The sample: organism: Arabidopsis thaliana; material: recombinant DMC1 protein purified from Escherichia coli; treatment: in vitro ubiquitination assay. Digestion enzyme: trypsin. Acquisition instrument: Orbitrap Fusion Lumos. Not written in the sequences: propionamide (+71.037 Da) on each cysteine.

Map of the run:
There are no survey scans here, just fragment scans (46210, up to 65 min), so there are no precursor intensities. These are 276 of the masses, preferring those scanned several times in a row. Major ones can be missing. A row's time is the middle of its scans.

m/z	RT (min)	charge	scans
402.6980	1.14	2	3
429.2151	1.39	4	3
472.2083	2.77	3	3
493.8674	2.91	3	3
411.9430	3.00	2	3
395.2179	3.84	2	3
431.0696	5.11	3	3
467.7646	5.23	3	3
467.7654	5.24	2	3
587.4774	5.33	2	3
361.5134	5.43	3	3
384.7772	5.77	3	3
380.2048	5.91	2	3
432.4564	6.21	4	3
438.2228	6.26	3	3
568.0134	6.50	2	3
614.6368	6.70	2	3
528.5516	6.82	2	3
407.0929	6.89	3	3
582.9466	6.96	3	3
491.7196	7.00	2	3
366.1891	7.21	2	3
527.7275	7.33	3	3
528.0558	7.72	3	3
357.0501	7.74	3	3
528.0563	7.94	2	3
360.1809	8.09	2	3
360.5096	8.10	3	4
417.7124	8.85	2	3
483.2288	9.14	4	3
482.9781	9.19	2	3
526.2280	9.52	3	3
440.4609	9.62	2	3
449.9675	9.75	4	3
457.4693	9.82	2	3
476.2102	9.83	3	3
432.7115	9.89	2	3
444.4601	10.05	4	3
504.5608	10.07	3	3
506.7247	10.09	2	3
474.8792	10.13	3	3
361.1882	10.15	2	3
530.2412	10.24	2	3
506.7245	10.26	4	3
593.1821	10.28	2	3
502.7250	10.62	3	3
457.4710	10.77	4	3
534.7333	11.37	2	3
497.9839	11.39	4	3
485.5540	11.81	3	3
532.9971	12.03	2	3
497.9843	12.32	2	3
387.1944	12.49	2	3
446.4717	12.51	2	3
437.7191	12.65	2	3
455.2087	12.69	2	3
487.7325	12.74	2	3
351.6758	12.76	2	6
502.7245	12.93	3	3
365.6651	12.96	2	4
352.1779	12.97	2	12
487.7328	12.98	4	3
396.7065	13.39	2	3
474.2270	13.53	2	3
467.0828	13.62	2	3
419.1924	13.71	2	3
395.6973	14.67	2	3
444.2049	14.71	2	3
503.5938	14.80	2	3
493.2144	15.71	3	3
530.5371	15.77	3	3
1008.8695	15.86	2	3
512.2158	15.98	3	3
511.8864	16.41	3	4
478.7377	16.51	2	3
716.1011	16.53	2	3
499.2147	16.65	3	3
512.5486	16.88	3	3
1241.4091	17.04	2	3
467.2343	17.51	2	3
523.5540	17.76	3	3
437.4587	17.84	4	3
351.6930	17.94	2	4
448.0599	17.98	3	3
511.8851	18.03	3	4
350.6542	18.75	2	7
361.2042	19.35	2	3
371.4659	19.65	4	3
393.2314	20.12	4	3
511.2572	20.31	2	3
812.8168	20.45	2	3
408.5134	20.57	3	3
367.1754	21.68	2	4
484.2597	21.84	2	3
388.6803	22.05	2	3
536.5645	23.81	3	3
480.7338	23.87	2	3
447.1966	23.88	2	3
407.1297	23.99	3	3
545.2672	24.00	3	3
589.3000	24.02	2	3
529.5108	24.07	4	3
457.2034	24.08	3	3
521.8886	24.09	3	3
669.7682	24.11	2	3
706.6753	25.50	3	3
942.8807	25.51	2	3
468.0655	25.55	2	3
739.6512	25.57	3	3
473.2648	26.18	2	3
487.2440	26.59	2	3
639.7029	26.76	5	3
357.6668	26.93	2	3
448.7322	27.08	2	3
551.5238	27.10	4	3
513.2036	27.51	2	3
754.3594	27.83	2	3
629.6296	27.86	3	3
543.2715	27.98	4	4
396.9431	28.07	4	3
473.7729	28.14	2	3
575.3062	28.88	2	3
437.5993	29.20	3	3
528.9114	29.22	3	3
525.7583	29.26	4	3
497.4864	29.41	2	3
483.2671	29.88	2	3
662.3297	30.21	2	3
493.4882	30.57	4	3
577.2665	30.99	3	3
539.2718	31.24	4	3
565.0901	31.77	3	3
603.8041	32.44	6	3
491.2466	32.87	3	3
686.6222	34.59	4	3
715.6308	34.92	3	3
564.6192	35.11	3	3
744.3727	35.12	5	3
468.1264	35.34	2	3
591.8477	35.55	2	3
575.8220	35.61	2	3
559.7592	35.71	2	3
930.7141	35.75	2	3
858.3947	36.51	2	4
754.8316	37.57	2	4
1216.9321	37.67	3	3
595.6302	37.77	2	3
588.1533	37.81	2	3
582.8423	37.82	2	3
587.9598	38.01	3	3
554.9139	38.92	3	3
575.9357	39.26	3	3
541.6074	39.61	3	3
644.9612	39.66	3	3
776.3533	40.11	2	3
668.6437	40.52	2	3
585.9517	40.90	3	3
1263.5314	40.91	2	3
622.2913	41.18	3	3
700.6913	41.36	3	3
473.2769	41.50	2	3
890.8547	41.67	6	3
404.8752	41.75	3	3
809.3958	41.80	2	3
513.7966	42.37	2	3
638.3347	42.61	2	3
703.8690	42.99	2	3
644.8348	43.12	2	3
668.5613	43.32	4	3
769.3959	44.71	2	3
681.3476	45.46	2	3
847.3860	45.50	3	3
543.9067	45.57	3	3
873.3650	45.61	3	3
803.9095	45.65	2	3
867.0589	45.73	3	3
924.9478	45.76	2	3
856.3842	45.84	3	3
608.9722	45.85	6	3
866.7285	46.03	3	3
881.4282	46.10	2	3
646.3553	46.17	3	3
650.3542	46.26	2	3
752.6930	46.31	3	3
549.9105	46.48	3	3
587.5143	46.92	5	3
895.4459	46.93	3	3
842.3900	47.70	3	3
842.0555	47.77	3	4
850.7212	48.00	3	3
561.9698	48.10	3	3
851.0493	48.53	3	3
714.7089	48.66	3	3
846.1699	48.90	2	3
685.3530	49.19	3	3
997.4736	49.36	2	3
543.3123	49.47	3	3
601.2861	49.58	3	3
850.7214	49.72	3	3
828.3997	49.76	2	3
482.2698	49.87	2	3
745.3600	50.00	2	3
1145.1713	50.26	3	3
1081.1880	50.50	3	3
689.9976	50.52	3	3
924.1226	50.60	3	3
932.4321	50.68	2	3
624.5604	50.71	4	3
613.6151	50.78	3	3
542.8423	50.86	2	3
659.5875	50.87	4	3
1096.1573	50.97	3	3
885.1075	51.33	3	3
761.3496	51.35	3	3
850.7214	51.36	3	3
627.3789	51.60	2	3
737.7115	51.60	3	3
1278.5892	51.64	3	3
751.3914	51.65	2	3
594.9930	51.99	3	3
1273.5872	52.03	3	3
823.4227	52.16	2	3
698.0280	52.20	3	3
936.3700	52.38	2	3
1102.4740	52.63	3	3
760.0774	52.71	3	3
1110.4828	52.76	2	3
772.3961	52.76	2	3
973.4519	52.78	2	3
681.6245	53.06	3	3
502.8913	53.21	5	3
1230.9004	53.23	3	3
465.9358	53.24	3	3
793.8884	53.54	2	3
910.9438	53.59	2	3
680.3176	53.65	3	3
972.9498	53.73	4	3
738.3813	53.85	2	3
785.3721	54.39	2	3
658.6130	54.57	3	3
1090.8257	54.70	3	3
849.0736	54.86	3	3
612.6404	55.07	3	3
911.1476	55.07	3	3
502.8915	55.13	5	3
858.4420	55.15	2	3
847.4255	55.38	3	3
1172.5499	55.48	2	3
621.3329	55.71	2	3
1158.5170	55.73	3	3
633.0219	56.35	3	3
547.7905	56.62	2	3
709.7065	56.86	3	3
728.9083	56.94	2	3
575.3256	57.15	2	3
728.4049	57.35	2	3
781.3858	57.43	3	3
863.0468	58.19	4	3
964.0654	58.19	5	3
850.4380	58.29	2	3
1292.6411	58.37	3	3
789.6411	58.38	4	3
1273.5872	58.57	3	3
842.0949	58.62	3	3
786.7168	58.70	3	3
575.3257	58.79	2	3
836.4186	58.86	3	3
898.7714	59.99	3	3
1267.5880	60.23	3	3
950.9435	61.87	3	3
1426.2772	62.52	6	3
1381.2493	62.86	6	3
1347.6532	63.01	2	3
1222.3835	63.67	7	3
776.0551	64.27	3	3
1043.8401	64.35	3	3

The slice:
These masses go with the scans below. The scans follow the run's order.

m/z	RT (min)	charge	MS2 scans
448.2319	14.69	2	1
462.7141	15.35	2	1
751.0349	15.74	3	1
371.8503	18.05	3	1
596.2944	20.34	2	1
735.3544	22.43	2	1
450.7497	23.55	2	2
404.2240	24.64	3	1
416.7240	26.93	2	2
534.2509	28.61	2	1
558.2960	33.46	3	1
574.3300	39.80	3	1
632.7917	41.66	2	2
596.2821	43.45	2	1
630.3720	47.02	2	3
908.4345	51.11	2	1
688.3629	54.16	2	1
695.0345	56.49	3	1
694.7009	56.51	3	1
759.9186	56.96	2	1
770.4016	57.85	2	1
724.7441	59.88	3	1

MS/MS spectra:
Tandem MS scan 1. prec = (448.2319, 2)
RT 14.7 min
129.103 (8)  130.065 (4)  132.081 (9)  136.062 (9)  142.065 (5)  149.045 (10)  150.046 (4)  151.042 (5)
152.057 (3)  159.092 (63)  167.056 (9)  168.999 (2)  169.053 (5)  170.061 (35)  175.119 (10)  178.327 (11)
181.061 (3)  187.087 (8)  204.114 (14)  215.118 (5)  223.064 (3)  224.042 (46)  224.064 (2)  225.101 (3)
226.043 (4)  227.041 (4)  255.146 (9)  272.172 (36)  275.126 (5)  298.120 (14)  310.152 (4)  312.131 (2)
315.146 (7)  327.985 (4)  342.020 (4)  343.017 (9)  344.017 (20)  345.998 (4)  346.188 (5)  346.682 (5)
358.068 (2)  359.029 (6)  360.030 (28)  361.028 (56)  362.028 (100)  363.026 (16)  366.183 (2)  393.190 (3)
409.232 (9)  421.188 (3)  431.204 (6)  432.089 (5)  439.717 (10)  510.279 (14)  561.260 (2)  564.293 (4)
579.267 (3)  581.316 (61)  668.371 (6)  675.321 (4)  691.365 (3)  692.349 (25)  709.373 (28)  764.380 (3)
Peak identities:
- y(1) +R, 175.12
- y(2) +P, 272.17
- y(3) +H, 409.23
- y(4) +T, 510.28
- y(5) +A, 581.32
- y(6) +Q, 709.37
- b(2) +WQ, 315.15
- y(2)-NH3, 255.15
- y(5)-NH3, 564.29
- y(6)-H2O, 691.37
- y(6)-NH3, 692.35
- y(6)-H2O++, 346.19
- b(2)-NH3, 298.12
- parent-NH3++, 439.72
- internal-ATH, 310.15
- imm. W, 159.09
Shortlist:
1) WQATHPR (0.99)

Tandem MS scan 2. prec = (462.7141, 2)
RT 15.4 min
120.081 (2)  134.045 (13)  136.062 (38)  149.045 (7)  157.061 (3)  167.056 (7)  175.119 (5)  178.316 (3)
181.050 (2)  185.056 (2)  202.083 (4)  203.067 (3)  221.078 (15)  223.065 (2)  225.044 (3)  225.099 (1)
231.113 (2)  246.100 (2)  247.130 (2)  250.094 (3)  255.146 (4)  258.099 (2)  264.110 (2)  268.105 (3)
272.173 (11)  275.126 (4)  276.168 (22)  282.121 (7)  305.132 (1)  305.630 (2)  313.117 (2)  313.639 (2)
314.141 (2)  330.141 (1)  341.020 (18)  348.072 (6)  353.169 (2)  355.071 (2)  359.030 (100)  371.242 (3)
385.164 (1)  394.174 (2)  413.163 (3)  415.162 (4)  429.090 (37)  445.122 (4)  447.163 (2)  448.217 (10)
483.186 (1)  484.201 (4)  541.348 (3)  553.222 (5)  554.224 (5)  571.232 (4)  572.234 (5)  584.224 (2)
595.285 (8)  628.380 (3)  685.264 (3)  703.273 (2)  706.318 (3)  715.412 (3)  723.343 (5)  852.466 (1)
Peak identities:
- y(1) +R, 175.12
- y(2) +T, 276.17
- y(4) +GD, 448.22
- y(5) +F, 595.29
- y(6) +Q, 723.34
- b(2) +SN, 202.08
- b(3) +Q, 330.14
- y(6)-NH3, 706.32
- y(6)-H2O++, 353.17
- b(2)-NH3, 185.06
- b(3)-NH3, 313.12
- imm. F, 120.08
Shortlist:
1) SNQFGDTR (0.99)

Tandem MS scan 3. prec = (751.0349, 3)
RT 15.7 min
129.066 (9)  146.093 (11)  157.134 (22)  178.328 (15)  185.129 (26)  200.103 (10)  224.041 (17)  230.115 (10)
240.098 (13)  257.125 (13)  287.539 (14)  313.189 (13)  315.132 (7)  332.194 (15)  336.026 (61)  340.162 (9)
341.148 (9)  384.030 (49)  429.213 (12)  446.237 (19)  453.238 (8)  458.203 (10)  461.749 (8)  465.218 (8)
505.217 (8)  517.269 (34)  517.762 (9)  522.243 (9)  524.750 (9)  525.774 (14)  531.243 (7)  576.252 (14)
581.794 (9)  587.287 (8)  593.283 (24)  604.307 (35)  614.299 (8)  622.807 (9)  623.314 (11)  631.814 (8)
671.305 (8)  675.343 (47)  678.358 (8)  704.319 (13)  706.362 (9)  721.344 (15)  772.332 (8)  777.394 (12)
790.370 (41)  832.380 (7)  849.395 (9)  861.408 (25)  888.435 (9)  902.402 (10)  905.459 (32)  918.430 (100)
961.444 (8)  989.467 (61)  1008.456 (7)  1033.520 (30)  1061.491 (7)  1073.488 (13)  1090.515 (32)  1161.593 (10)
Peak identities:
- y(3) +NAK, 332.19
- y(4) +N, 446.24
- y(5) +A, 517.27
- y(6) +S, 604.31
- y(7) +A, 675.34
- y(8) +D, 790.37
- y(9) +A, 861.41
- y(10) +G, 918.43
- y(11) +A, 989.47
- y(12) +T, 1090.52
- b(2) +IA, 185.13
- b(3) +Q, 313.19
- b(6) +QQH, 706.36
- b(7) +A, 777.39
- b(8) +Q, 905.46
- b(8)++, 453.24
- b(9) +Q, 1033.52
- b(11)++ +QT, 631.81
- y(4)-NH3, 429.21
- y(12)-NH3, 1073.49
- y(19)-NH3++, 961.44
- b(8)-NH3, 888.44
- b(11)-H2O++, 622.81
- a(2), 157.13
- internal-AG, 129.07
- internal-AQ, 200.10
- internal-QT, 230.12
- internal-QQ, 257.13
- internal-AGAD, 315.13
- internal-QQHA, 465.22
- internal-QQQH, 522.24
- b(11)-H2O++ isotope, 623.31
Shortlist:
1) IAQQQHAQQQTAGADASANNAK (0.99)

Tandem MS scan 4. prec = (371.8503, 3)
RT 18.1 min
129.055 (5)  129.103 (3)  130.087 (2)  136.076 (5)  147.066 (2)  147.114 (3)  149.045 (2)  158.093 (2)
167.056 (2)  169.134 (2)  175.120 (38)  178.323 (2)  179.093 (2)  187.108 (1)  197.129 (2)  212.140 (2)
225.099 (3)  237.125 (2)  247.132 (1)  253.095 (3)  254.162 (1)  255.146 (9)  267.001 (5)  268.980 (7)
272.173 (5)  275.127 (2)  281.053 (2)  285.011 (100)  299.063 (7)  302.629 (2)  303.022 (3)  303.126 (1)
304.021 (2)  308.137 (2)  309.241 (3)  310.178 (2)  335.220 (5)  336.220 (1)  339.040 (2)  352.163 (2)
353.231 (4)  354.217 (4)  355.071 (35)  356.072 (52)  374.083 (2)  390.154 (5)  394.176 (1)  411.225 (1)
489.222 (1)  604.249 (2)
Peak identities:
- y(1) +K, 147.11
- y(2) +Y, 310.18
- y(3) +T, 411.23
- b(2) +DH, 253.10
- b(3) +H, 390.15
- b(4) +V, 489.22
- b(5) +D, 604.25
- b(5)++, 302.63
- b(6)++ +V, 352.16
- y(1)-H2O, 129.10
- y(1)-NH3, 130.09
- a(2), 225.10
- imm. Y, 136.08
Shortlist:
1) DHHVDVTYK (0.90)

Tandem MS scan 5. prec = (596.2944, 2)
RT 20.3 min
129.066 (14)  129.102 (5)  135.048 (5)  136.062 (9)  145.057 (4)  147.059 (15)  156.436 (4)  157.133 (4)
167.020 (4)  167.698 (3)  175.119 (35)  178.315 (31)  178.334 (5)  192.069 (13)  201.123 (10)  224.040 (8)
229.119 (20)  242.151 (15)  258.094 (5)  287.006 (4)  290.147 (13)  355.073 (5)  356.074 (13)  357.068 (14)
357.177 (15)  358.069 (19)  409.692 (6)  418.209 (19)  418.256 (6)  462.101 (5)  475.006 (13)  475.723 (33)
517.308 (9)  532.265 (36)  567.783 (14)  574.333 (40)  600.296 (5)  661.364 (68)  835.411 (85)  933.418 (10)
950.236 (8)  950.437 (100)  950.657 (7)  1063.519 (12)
Peak identities:
- y(1) +R, 175.12
- y(2) +D, 290.15
- y(4) +VK, 517.31
- y(5) +G, 574.33
- y(6) +S, 661.36
- y(7) +C, 835.41
- y(7)++, 418.21
- y(8) +D, 950.44
- y(8)++, 475.72
- y(9) +L, 1063.52
- y(9)++, 532.27
- y(10)++ +A, 567.78
- b(2) +GA, 129.07
- b(3) +L, 242.15
- b(4) +D, 357.18
- y(7)-NH3++, 409.69
- y(8)-NH3, 933.42
- internal-LD-CO, 201.12
- internal-LD, 229.12
Shortlist:
1) GALDCSGVKDR (0.99)

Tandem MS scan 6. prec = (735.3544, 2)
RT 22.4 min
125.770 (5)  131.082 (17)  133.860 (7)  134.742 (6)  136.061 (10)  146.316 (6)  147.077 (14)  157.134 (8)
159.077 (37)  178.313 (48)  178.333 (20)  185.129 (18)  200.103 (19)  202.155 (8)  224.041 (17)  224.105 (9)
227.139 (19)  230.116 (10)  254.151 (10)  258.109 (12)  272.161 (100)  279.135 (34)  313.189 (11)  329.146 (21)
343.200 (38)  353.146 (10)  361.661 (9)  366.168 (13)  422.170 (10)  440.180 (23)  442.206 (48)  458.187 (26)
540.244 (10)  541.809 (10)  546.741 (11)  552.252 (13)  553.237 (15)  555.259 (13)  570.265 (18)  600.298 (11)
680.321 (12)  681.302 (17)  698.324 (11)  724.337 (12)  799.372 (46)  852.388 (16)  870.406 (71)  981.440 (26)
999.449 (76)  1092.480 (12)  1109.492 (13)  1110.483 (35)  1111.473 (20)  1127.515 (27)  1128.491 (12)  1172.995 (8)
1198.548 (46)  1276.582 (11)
Peak identities:
- y(1) +Q, 147.08
- y(4) +HGT, 442.21
- y(5) +Q, 570.27
- y(6) +Q, 698.32
- y(7) +T, 799.37
- y(8) +A, 870.41
- y(9) +E, 999.45
- y(10) +Q, 1127.52
- y(11) +A, 1198.55
- b(2) +SA, 159.08
- b(3) +L, 272.16
- b(4) +A, 343.20
- b(6) +QE, 600.30
- y(2)-H2O, 230.12
- y(5)-H2O, 552.25
- y(5)-NH3, 553.24
- y(6)-NH3, 681.30
- y(9)-H2O, 981.44
- y(10)-H2O, 1109.49
- y(10)-NH3, 1110.48
- y(10)-H2O++, 555.26
- b(3)-H2O, 254.15
- a(2), 131.08
- internal-AL-CO, 157.13
- internal-AL, 185.13
- internal-AQ, 200.10
- internal-QE, 258.11
- internal-LAQ, 313.19
- internal-AQE, 329.15
Shortlist:
1) SALAQEATQQHGTQ (0.99)

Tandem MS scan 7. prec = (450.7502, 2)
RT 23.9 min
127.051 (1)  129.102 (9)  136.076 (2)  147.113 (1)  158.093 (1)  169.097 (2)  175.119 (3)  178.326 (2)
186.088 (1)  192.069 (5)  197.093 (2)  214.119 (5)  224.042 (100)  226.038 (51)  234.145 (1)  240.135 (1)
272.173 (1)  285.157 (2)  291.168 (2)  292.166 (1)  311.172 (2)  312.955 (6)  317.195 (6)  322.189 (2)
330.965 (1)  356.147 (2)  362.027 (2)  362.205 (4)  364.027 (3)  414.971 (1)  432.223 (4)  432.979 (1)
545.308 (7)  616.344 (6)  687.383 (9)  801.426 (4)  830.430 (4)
Peak identities:
- y(1) +R, 175.12
- y(3) +AA, 317.20
- y(4) +D, 432.22
- y(5) +L, 545.31
- y(6) +A, 616.34
- y(7) +A, 687.38
- y(8) +N, 801.43
- b(2) +VN, 214.12
- b(3) +A, 285.16
- y(1)-NH3, 158.09
- b(2)-NH3, 197.09
Shortlist:
1) VNAALDAAR (0.99)

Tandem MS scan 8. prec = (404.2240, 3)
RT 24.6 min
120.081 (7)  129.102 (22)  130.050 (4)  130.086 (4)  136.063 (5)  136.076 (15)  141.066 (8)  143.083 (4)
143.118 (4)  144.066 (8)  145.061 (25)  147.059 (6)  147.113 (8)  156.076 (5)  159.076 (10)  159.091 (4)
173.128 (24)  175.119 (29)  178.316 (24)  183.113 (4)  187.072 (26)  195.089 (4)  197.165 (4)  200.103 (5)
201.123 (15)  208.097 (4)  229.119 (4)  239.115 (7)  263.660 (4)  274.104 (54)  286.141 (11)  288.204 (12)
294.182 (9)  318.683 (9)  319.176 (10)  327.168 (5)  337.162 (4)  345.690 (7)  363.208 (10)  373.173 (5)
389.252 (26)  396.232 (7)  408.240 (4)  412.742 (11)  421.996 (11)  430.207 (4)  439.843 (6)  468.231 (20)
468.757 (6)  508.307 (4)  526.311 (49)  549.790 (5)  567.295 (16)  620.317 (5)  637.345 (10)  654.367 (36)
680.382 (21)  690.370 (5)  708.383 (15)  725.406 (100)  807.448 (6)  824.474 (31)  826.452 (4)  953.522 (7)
Peak identities:
- y(1) +R, 175.12
- y(2) +L, 288.20
- y(3) +T, 389.25
- y(4) +H, 526.31
- y(4)++, 263.66
- y(5) +Q, 654.37
- y(6) +A, 725.41
- y(6)++, 363.21
- y(7) +V, 824.47
- y(7)++, 412.74
- y(8) +E, 953.52
- b(2) +LS, 201.12
- y(5)-NH3, 637.35
- y(5)-H2O++, 318.68
- y(5)-NH3++, 319.18
- y(6)-NH3, 708.38
- y(7)-NH3, 807.45
- b(2)-H2O, 183.11
- a(2), 173.13
- internal-SG, 145.06
- internal-GE-CO, 159.08
- internal-GE, 187.07
- internal-AQ, 200.10
- internal-EV, 229.12
- internal-HT, 239.12
- internal-SGE, 274.10
- internal-GEV, 286.14
- internal-AQH, 337.16
- internal-SGEV, 373.17
Shortlist:
1) LSGEVAQHTLR (0.99)

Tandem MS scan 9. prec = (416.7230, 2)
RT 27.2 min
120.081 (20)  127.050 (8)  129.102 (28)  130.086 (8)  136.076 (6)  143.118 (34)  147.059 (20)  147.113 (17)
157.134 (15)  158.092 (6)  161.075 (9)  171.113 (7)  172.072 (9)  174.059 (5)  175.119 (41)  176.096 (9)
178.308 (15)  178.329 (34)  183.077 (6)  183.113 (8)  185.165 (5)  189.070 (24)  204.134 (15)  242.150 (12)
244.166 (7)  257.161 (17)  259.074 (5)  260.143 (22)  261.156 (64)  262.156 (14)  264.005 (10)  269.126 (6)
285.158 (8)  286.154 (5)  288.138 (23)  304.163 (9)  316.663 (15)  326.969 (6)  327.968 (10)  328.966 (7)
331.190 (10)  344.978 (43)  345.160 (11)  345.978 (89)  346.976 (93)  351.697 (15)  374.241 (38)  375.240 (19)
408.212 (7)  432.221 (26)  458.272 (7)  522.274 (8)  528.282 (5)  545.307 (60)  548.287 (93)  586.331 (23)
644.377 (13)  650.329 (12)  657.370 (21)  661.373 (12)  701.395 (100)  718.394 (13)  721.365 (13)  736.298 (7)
Peak identities:
- y(1) +K, 147.11
- y(2) +G, 204.13
- y(3) +G, 261.16
- y(4) +L, 374.24
- y(5) +C, 548.29
- y(6) +L, 661.37
- y(6)++, 331.19
- y(7) +G, 718.39
- b(3) +GGG, 172.07
- b(4) +L, 285.16
- y(1)-H2O, 129.10
- y(1)-NH3, 130.09
- a(4), 257.16
- parent-NH3++, 408.21
- internal-GLC, 345.16
Shortlist:
1) GGGLCLGGK (0.99)

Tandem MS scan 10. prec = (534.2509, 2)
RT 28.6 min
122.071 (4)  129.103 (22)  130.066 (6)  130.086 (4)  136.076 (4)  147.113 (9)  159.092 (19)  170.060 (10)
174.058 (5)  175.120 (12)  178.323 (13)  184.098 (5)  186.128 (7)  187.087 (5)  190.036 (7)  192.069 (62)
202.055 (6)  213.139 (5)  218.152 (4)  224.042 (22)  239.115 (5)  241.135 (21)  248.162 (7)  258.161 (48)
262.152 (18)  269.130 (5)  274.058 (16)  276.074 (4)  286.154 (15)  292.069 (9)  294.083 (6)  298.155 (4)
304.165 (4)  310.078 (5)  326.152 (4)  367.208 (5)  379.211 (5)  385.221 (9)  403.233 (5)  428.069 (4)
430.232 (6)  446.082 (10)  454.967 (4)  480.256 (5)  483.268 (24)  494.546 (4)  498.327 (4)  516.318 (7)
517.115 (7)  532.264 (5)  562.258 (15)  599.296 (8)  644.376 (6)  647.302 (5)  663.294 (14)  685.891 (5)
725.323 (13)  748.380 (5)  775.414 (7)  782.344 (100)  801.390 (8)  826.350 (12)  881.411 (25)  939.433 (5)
Peak identities:
- y(1) +R, 175.12
- y(2) +S, 262.15
- y(5) +GQD, 562.26
- y(6) +Y, 725.32
- y(7) +G, 782.34
- y(8) +V, 881.41
- b(2) +WV, 286.15
- a(2), 258.16
- imm. Y, 136.08
- imm. W, 159.09
Shortlist:
1) WVGYGQDSR (0.99)

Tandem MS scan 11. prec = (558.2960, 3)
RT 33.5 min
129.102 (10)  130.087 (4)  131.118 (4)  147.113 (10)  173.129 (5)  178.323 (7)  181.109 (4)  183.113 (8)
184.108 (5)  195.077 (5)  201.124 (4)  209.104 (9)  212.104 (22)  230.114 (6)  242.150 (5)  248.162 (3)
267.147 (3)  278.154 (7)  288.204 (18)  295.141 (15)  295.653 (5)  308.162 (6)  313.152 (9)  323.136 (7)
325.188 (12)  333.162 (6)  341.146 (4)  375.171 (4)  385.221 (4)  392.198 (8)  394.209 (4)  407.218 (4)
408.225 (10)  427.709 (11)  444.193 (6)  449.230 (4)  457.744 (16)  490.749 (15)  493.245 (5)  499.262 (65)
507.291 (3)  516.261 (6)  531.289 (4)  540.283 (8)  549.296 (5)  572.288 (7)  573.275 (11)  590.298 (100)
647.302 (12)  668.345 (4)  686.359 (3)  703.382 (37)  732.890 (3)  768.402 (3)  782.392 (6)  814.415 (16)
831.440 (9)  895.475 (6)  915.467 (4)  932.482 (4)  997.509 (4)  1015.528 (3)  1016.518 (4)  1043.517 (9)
Peak identities:
- y(2) +LR, 288.20
- y(5) +GAD, 531.29
- y(6) +H, 668.35
- y(7) +N, 782.39
- y(8) +L, 895.48
- y(13)++, 732.89
- y(14)++ +A, 768.40
- b(2) +HA, 209.10
- b(6)++, 333.16
- y(3)-H2O, 385.22
- b(6)-H2O, 647.30
- a(2), 181.11
Shortlist:
1) HAFATHLLNHGADLR (0.90)

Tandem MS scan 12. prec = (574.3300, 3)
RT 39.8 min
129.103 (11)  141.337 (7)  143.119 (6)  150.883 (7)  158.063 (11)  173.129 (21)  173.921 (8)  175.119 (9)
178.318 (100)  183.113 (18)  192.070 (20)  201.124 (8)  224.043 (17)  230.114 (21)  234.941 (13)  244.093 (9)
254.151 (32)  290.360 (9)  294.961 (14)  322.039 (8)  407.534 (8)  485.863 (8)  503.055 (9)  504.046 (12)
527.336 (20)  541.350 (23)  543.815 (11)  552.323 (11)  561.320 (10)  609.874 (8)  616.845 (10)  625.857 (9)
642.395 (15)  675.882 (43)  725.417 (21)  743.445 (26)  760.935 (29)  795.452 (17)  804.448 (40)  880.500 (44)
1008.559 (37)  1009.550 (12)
Peak identities:
- y(1) +R, 175.12
- y(5), 541.35
- y(6) +T, 642.40
- y(7) +T, 743.45
- y(8) +H, 880.50
- y(9) +Q, 1008.56
- y(10)++ +I, 561.32
- y(12)++ +TQ, 675.88
- y(13)++ +V, 725.42
- y(14)++ +A, 760.94
- y(15)++ +S, 804.45
- b(2) +LS, 201.12
- y(10)-H2O++, 552.32
- y(11)-NH3++, 616.85
- y(15)-H2O++, 795.45
- b(2)-H2O, 183.11
- b(3)-H2O, 254.15
- a(2), 173.13
- internal-TQ, 230.11
Shortlist:
1) LSAVTQIQHTTPAVVR (0.99)

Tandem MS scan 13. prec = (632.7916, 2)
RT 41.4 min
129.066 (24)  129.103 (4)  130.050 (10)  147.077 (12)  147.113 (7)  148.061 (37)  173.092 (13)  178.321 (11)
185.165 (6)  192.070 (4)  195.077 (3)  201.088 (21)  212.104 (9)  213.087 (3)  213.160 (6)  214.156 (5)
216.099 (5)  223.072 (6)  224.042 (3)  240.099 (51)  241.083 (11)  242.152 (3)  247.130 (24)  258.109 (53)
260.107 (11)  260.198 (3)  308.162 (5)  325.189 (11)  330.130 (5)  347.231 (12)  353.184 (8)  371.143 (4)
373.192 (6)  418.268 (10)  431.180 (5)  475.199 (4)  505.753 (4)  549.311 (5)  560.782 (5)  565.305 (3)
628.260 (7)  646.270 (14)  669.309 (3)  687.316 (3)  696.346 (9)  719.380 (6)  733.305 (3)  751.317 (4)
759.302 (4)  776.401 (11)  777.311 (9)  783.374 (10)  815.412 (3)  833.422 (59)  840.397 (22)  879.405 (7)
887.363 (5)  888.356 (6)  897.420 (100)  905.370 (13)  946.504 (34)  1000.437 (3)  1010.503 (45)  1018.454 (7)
Peak identities:
- y(1) +E, 148.06
- y(2) +V, 247.13
- b(2) +AE, 201.09
- b(3) +E, 330.13
- b(4) +T, 431.18
- b(6) +SQ, 646.27
- b(7) +M, 777.31
- b(8) +Q, 905.37
- b(9) +L, 1018.45
- y(1)-H2O, 130.05
- b(6)-H2O, 628.26
- b(7)-H2O, 759.30
- b(8)-H2O, 887.36
- b(9)-H2O, 1000.44
- a(2), 173.09
- internal-MQL, 373.19
- internal-SQMQ, 475.20
Shortlist:
1) AEETSQMQLVE (0.99)

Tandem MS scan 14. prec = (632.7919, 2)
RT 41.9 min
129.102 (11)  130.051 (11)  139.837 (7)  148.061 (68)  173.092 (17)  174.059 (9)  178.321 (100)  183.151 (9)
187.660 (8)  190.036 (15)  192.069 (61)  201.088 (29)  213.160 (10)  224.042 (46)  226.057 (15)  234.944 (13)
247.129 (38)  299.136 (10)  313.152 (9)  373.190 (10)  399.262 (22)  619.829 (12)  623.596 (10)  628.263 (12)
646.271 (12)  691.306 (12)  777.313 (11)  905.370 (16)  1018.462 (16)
The same precursor as scan 13. The peaks in common include that scan's b(2), b(6), b(7), b(8), b(9), y(1) and y(2).
Peak identities:
- y(1) +E, 148.06
- y(2) +V, 247.13
- b(2) +AE, 201.09
- b(6), 646.27
- b(7) +M, 777.31
- b(8) +Q, 905.37
- b(9) +L, 1018.46
- y(1)-H2O, 130.05
- b(6)-H2O, 628.26
- a(2), 173.09
- internal-MQL, 373.19
Shortlist:
1) AEETSQMQLVE (0.99)

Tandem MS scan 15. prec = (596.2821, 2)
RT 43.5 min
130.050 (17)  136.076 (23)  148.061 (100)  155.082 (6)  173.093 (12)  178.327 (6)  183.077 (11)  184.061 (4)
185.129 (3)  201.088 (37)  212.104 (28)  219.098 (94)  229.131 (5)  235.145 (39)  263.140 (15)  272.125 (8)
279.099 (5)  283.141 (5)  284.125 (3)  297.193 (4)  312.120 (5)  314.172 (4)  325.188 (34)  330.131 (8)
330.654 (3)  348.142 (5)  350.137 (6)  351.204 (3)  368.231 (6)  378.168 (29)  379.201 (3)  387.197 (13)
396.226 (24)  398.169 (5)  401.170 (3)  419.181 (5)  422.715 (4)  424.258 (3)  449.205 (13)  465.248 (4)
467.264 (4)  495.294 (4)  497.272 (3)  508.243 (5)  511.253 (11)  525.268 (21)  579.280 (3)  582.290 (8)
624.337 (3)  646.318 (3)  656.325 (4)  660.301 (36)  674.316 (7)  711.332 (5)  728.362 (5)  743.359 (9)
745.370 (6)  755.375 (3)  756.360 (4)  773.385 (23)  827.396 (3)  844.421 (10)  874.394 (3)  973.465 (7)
Peak identities:
- y(1) +E, 148.06
- y(2) +A, 219.10
- y(3) +E, 348.14
- y(4) +A, 419.18
- y(7) +PNL, 743.36
- b(2) +VY, 263.14
- b(3) +D, 378.17
- b(4) +A, 449.21
- b(6) +PN, 660.30
- b(7) +L, 773.39
- b(8) +A, 844.42
- b(9) +E, 973.47
- y(1)-H2O, 130.05
- y(2)-H2O, 201.09
- y(3)-H2O, 330.13
- y(4)-H2O, 401.17
- b(7)-H2O, 755.38
- b(7)-NH3, 756.36
- b(8)-NH3, 827.40
- a(2), 235.15
- internal-LA, 185.13
- internal-PN, 212.10
- internal-AEA, 272.13
- internal-YD, 279.10
- internal-APN, 283.14
- internal-DAP, 284.13
- internal-LAE, 314.17
- internal-PNL, 325.19
- internal-YDA, 350.14
- internal-APNL, 396.23
- internal-DAPN, 398.17
- internal-PNLAE, 525.27
- imm. Y, 136.08
Shortlist:
1) VYDAPNLAEAE (0.99)

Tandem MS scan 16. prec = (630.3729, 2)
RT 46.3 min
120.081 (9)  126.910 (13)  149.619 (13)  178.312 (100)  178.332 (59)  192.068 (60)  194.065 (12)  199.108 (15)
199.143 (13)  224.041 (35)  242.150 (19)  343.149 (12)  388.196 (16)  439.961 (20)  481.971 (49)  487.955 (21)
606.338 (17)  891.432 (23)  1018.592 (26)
Peak identities: none
Shortlist: none found

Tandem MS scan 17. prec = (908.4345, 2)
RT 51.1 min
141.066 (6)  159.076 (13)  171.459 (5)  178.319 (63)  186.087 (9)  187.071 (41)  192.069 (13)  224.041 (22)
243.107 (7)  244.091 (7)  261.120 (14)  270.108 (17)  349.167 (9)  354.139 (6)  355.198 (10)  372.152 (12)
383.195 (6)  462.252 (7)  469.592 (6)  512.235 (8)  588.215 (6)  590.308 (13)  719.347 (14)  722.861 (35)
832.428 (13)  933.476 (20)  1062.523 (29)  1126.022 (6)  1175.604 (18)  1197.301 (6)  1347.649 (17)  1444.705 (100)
Peak identities:
- y(2) +CR, 349.17
- y(3) +L, 462.25
- y(4) +Q, 590.31
- y(5) +E, 719.35
- y(6) +L, 832.43
- y(7) +T, 933.48
- y(8) +E, 1062.52
- y(9) +I, 1175.60
- y(11) +GD, 1347.65
- y(12) +P, 1444.71
- y(12)++, 722.86
- b(2) +GE, 187.07
- b(3) +G, 244.09
- b(4) +Q, 372.15
- b(4)-H2O, 354.14
- a(2), 159.08
- internal-GQ, 186.09
- internal-PGD, 270.11
- internal-PGDIE, 512.24
Shortlist:
1) GEGQPGDIETLEQLCR (0.99)

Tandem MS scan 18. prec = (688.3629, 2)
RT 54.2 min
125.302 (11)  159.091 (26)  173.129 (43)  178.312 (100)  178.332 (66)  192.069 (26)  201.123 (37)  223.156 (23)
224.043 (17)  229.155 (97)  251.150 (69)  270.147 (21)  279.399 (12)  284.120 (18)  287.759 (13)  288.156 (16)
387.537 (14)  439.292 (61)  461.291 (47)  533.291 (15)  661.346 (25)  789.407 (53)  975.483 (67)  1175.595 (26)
Peak identities:
- y(4), 533.29
- y(5) +Q, 661.35
- y(6) +Q, 789.41
- y(7) +W, 975.48
- y(9) +SL, 1175.60
- b(2) +SL, 201.12
- b(3) +S, 288.16
- b(3)-H2O, 270.15
- a(2), 173.13
- imm. W, 159.09
Shortlist:
1) SLSLWQQCLAR (0.99)

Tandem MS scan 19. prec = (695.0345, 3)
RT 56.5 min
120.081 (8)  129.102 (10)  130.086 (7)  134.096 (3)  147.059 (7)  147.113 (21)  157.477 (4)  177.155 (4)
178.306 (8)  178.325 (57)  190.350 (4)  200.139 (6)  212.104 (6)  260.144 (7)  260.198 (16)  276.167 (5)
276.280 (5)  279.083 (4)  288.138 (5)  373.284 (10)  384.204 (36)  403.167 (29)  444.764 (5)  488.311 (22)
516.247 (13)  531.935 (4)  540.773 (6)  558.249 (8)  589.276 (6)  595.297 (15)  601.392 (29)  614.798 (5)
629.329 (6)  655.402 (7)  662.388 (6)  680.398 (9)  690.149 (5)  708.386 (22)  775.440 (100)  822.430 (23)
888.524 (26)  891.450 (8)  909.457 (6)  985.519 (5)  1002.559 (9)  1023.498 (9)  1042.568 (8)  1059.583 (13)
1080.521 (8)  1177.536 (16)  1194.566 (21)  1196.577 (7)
Peak identities:
- y(1) +K, 147.11
- y(2) +L, 260.20
- y(3) +I, 373.28
- y(4) +D, 488.31
- y(5) +L, 601.39
- y(6) +C, 775.44
- y(7) +I, 888.52
- y(7)++, 444.76
- y(8) +N, 1002.56
- y(9) +G, 1059.58
- b(3) +VFH, 384.20
- b(5) +PN, 595.30
- b(6) +I, 708.39
- b(7) +N, 822.43
- b(8) +S, 909.46
- b(9) +N, 1023.50
- b(10) +G, 1080.52
- b(10)++, 540.77
- b(11) +N, 1194.57
- y(1)-H2O, 129.10
- y(1)-NH3, 130.09
- y(8)-NH3, 985.52
- y(9)-NH3, 1042.57
- b(8)-H2O, 891.45
- b(11)-NH3, 1177.54
- b(11)-NH3++, 589.28
- internal-PN, 212.10
- internal-IC-CO, 260.14
- internal-IC, 288.14
- internal-CLD, 403.17
- internal-ICLD, 516.25
- imm. F, 120.08
Shortlist:
1) VFHPNINSNGNICLDILK isolated at M+1 (0.99)

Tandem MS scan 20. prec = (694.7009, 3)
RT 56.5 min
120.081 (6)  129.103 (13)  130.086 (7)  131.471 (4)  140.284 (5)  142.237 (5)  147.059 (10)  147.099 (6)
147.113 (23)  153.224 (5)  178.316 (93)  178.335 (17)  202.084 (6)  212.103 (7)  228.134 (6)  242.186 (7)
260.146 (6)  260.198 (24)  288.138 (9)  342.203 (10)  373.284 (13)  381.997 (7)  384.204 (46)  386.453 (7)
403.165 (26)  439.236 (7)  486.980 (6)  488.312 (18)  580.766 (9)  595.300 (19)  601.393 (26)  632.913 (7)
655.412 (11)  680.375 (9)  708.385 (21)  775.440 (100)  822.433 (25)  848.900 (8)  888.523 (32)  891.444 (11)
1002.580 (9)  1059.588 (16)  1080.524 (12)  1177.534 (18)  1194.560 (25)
Peak identities:
- y(1) +K, 147.11
- y(2) +L, 260.20
- y(3) +I, 373.28
- y(4) +D, 488.31
- y(5) +L, 601.39
- y(6) +C, 775.44
- y(7) +I, 888.52
- y(9) +GN, 1059.59
- b(3) +VFH, 384.20
- b(5) +PN, 595.30
- b(6) +I, 708.39
- b(7) +N, 822.43
- b(10) +SNG, 1080.52
- b(11) +N, 1194.56
- y(1)-H2O, 129.10
- y(1)-NH3, 130.09
- y(2)-H2O, 242.19
- b(8)-H2O, 891.44
- b(11)-NH3, 1177.53
- internal-NS, 202.08
- internal-PN, 212.10
- internal-NI, 228.13
- internal-IC, 288.14
- internal-LDI, 342.20
- internal-CLD, 403.17
- imm. F, 120.08
Shortlist:
1) VFHPNINSNGNICLDILK (0.99)

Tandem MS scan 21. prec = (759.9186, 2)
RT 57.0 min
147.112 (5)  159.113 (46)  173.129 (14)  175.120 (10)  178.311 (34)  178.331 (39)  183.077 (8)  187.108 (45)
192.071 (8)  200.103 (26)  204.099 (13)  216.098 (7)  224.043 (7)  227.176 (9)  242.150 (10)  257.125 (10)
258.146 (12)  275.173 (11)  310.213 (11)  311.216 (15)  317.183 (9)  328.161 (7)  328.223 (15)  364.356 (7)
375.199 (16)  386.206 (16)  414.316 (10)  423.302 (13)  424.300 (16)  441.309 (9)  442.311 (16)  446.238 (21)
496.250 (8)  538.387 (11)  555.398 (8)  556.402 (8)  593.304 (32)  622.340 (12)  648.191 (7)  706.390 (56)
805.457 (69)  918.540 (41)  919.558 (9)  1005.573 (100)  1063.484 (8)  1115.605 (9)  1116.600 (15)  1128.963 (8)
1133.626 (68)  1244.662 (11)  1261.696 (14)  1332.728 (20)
Peak identities:
- y(1) +R, 175.12
- y(3) +AE, 375.20
- y(4) +A, 446.24
- y(5) +F, 593.30
- y(6) +L, 706.39
- y(7) +V, 805.46
- y(8) +L, 918.54
- y(9) +S, 1005.57
- y(10) +Q, 1133.63
- y(11) +Q, 1261.70
- y(12) +A, 1332.73
- b(2) +SV, 187.11
- b(3) +A, 258.15
- b(4) +Q, 386.21
- y(10)-NH3, 1116.60
- y(11)-NH3, 1244.66
- y(11)-H2O++, 622.34
- b(5)-H2O, 496.25
- a(2), 159.11
- internal-AQ, 200.10
- internal-QS, 216.10
- internal-QQ, 257.13
- internal-AQQ, 328.16
Shortlist:
1) SVAQQSLVLFAAER (0.99)

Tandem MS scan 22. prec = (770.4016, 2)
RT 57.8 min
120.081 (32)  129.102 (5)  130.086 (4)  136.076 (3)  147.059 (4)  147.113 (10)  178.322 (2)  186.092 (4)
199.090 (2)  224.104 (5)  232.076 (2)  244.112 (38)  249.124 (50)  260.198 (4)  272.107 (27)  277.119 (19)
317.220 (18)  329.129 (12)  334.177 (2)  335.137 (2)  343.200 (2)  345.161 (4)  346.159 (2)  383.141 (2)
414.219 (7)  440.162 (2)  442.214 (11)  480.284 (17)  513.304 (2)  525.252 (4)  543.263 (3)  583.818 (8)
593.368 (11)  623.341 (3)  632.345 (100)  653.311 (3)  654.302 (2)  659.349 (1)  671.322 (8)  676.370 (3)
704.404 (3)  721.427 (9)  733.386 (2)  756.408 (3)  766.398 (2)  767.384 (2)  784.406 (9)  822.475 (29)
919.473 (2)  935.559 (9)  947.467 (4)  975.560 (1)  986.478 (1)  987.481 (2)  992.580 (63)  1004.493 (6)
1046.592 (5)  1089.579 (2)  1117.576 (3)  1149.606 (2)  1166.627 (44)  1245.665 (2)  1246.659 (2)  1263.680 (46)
Peak identities:
- y(1) +K, 147.11
- y(2) +L, 260.20
- y(3) +G, 317.22
- y(4) +Y, 480.28
- y(5) +L, 593.37
- y(6) +Q, 721.43
- y(7) +T, 822.48
- y(8) +L, 935.56
- y(9) +G, 992.58
- y(10) +C, 1166.63
- y(10)++, 583.82
- y(11) +P, 1263.68
- y(11)++, 632.35
- b(2) +FE, 277.12
- y(1)-H2O, 129.10
- y(1)-NH3, 130.09
- y(6)-NH3, 704.40
- y(9)-NH3, 975.56
- y(10)-NH3, 1149.61
- y(11)-H2O, 1245.67
- y(11)-NH3, 1246.66
- y(11)-H2O++, 623.34
- a(2), 249.12
- internal-CG, 232.08
- internal-PC-CO, 244.11
- internal-PC, 272.11
- internal-PCG, 329.13
- internal-LYG, 334.18
- internal-LTQ, 343.20
- internal-CGL, 345.16
- internal-PCGL, 442.21
- internal-PCGLT, 543.26
- internal-PCGLTQ, 671.32
- imm. F, 120.08
- imm. Y, 136.08
Shortlist:
1) FEPCGLTQLYGLK (0.99)

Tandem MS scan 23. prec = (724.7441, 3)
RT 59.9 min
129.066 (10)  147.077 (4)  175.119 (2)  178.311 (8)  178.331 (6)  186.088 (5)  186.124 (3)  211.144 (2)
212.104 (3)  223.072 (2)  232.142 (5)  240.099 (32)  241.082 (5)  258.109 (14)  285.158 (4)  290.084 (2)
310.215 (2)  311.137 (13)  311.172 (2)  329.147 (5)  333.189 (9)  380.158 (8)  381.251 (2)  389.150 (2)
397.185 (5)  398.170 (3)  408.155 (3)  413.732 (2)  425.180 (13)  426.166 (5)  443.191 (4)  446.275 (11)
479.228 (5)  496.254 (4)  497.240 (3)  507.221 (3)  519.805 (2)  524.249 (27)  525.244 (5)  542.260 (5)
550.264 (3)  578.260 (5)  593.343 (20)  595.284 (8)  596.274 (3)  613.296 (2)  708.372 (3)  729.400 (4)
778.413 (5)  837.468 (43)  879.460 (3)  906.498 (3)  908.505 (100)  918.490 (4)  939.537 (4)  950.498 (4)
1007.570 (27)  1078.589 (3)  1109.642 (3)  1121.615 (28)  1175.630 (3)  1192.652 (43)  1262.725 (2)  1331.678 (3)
Peak identities: none
Shortlist: unknown

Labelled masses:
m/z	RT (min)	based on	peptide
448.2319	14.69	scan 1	WQATHPR
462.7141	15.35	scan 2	SNQFGDTR
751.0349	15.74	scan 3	IAQQQHAQQQTAGADASANNAK
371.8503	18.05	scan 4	DHHVDVTYK
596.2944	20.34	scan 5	GALDCSGVKDR
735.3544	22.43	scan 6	SALAQEATQQHGTQ
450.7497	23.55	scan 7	VNAALDAAR
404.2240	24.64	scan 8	LSGEVAQHTLR
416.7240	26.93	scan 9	GGGLCLGGK
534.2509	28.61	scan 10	WVGYGQDSR
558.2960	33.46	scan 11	HAFATHLLNHGADLR
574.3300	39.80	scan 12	LSAVTQIQHTTPAVVR
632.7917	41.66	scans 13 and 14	AEETSQMQLVE
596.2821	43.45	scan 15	VYDAPNLAEAE
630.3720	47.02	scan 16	unassigned
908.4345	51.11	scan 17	GEGQPGDIETLEQLCR
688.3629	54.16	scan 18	SLSLWQQCLAR
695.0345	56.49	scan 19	VFHPNINSNGNICLDILK isolated at M+1
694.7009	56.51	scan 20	VFHPNINSNGNICLDILK
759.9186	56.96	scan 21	SVAQQSLVLFAAER
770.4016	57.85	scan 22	FEPCGLTQLYGLK
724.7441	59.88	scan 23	unassigned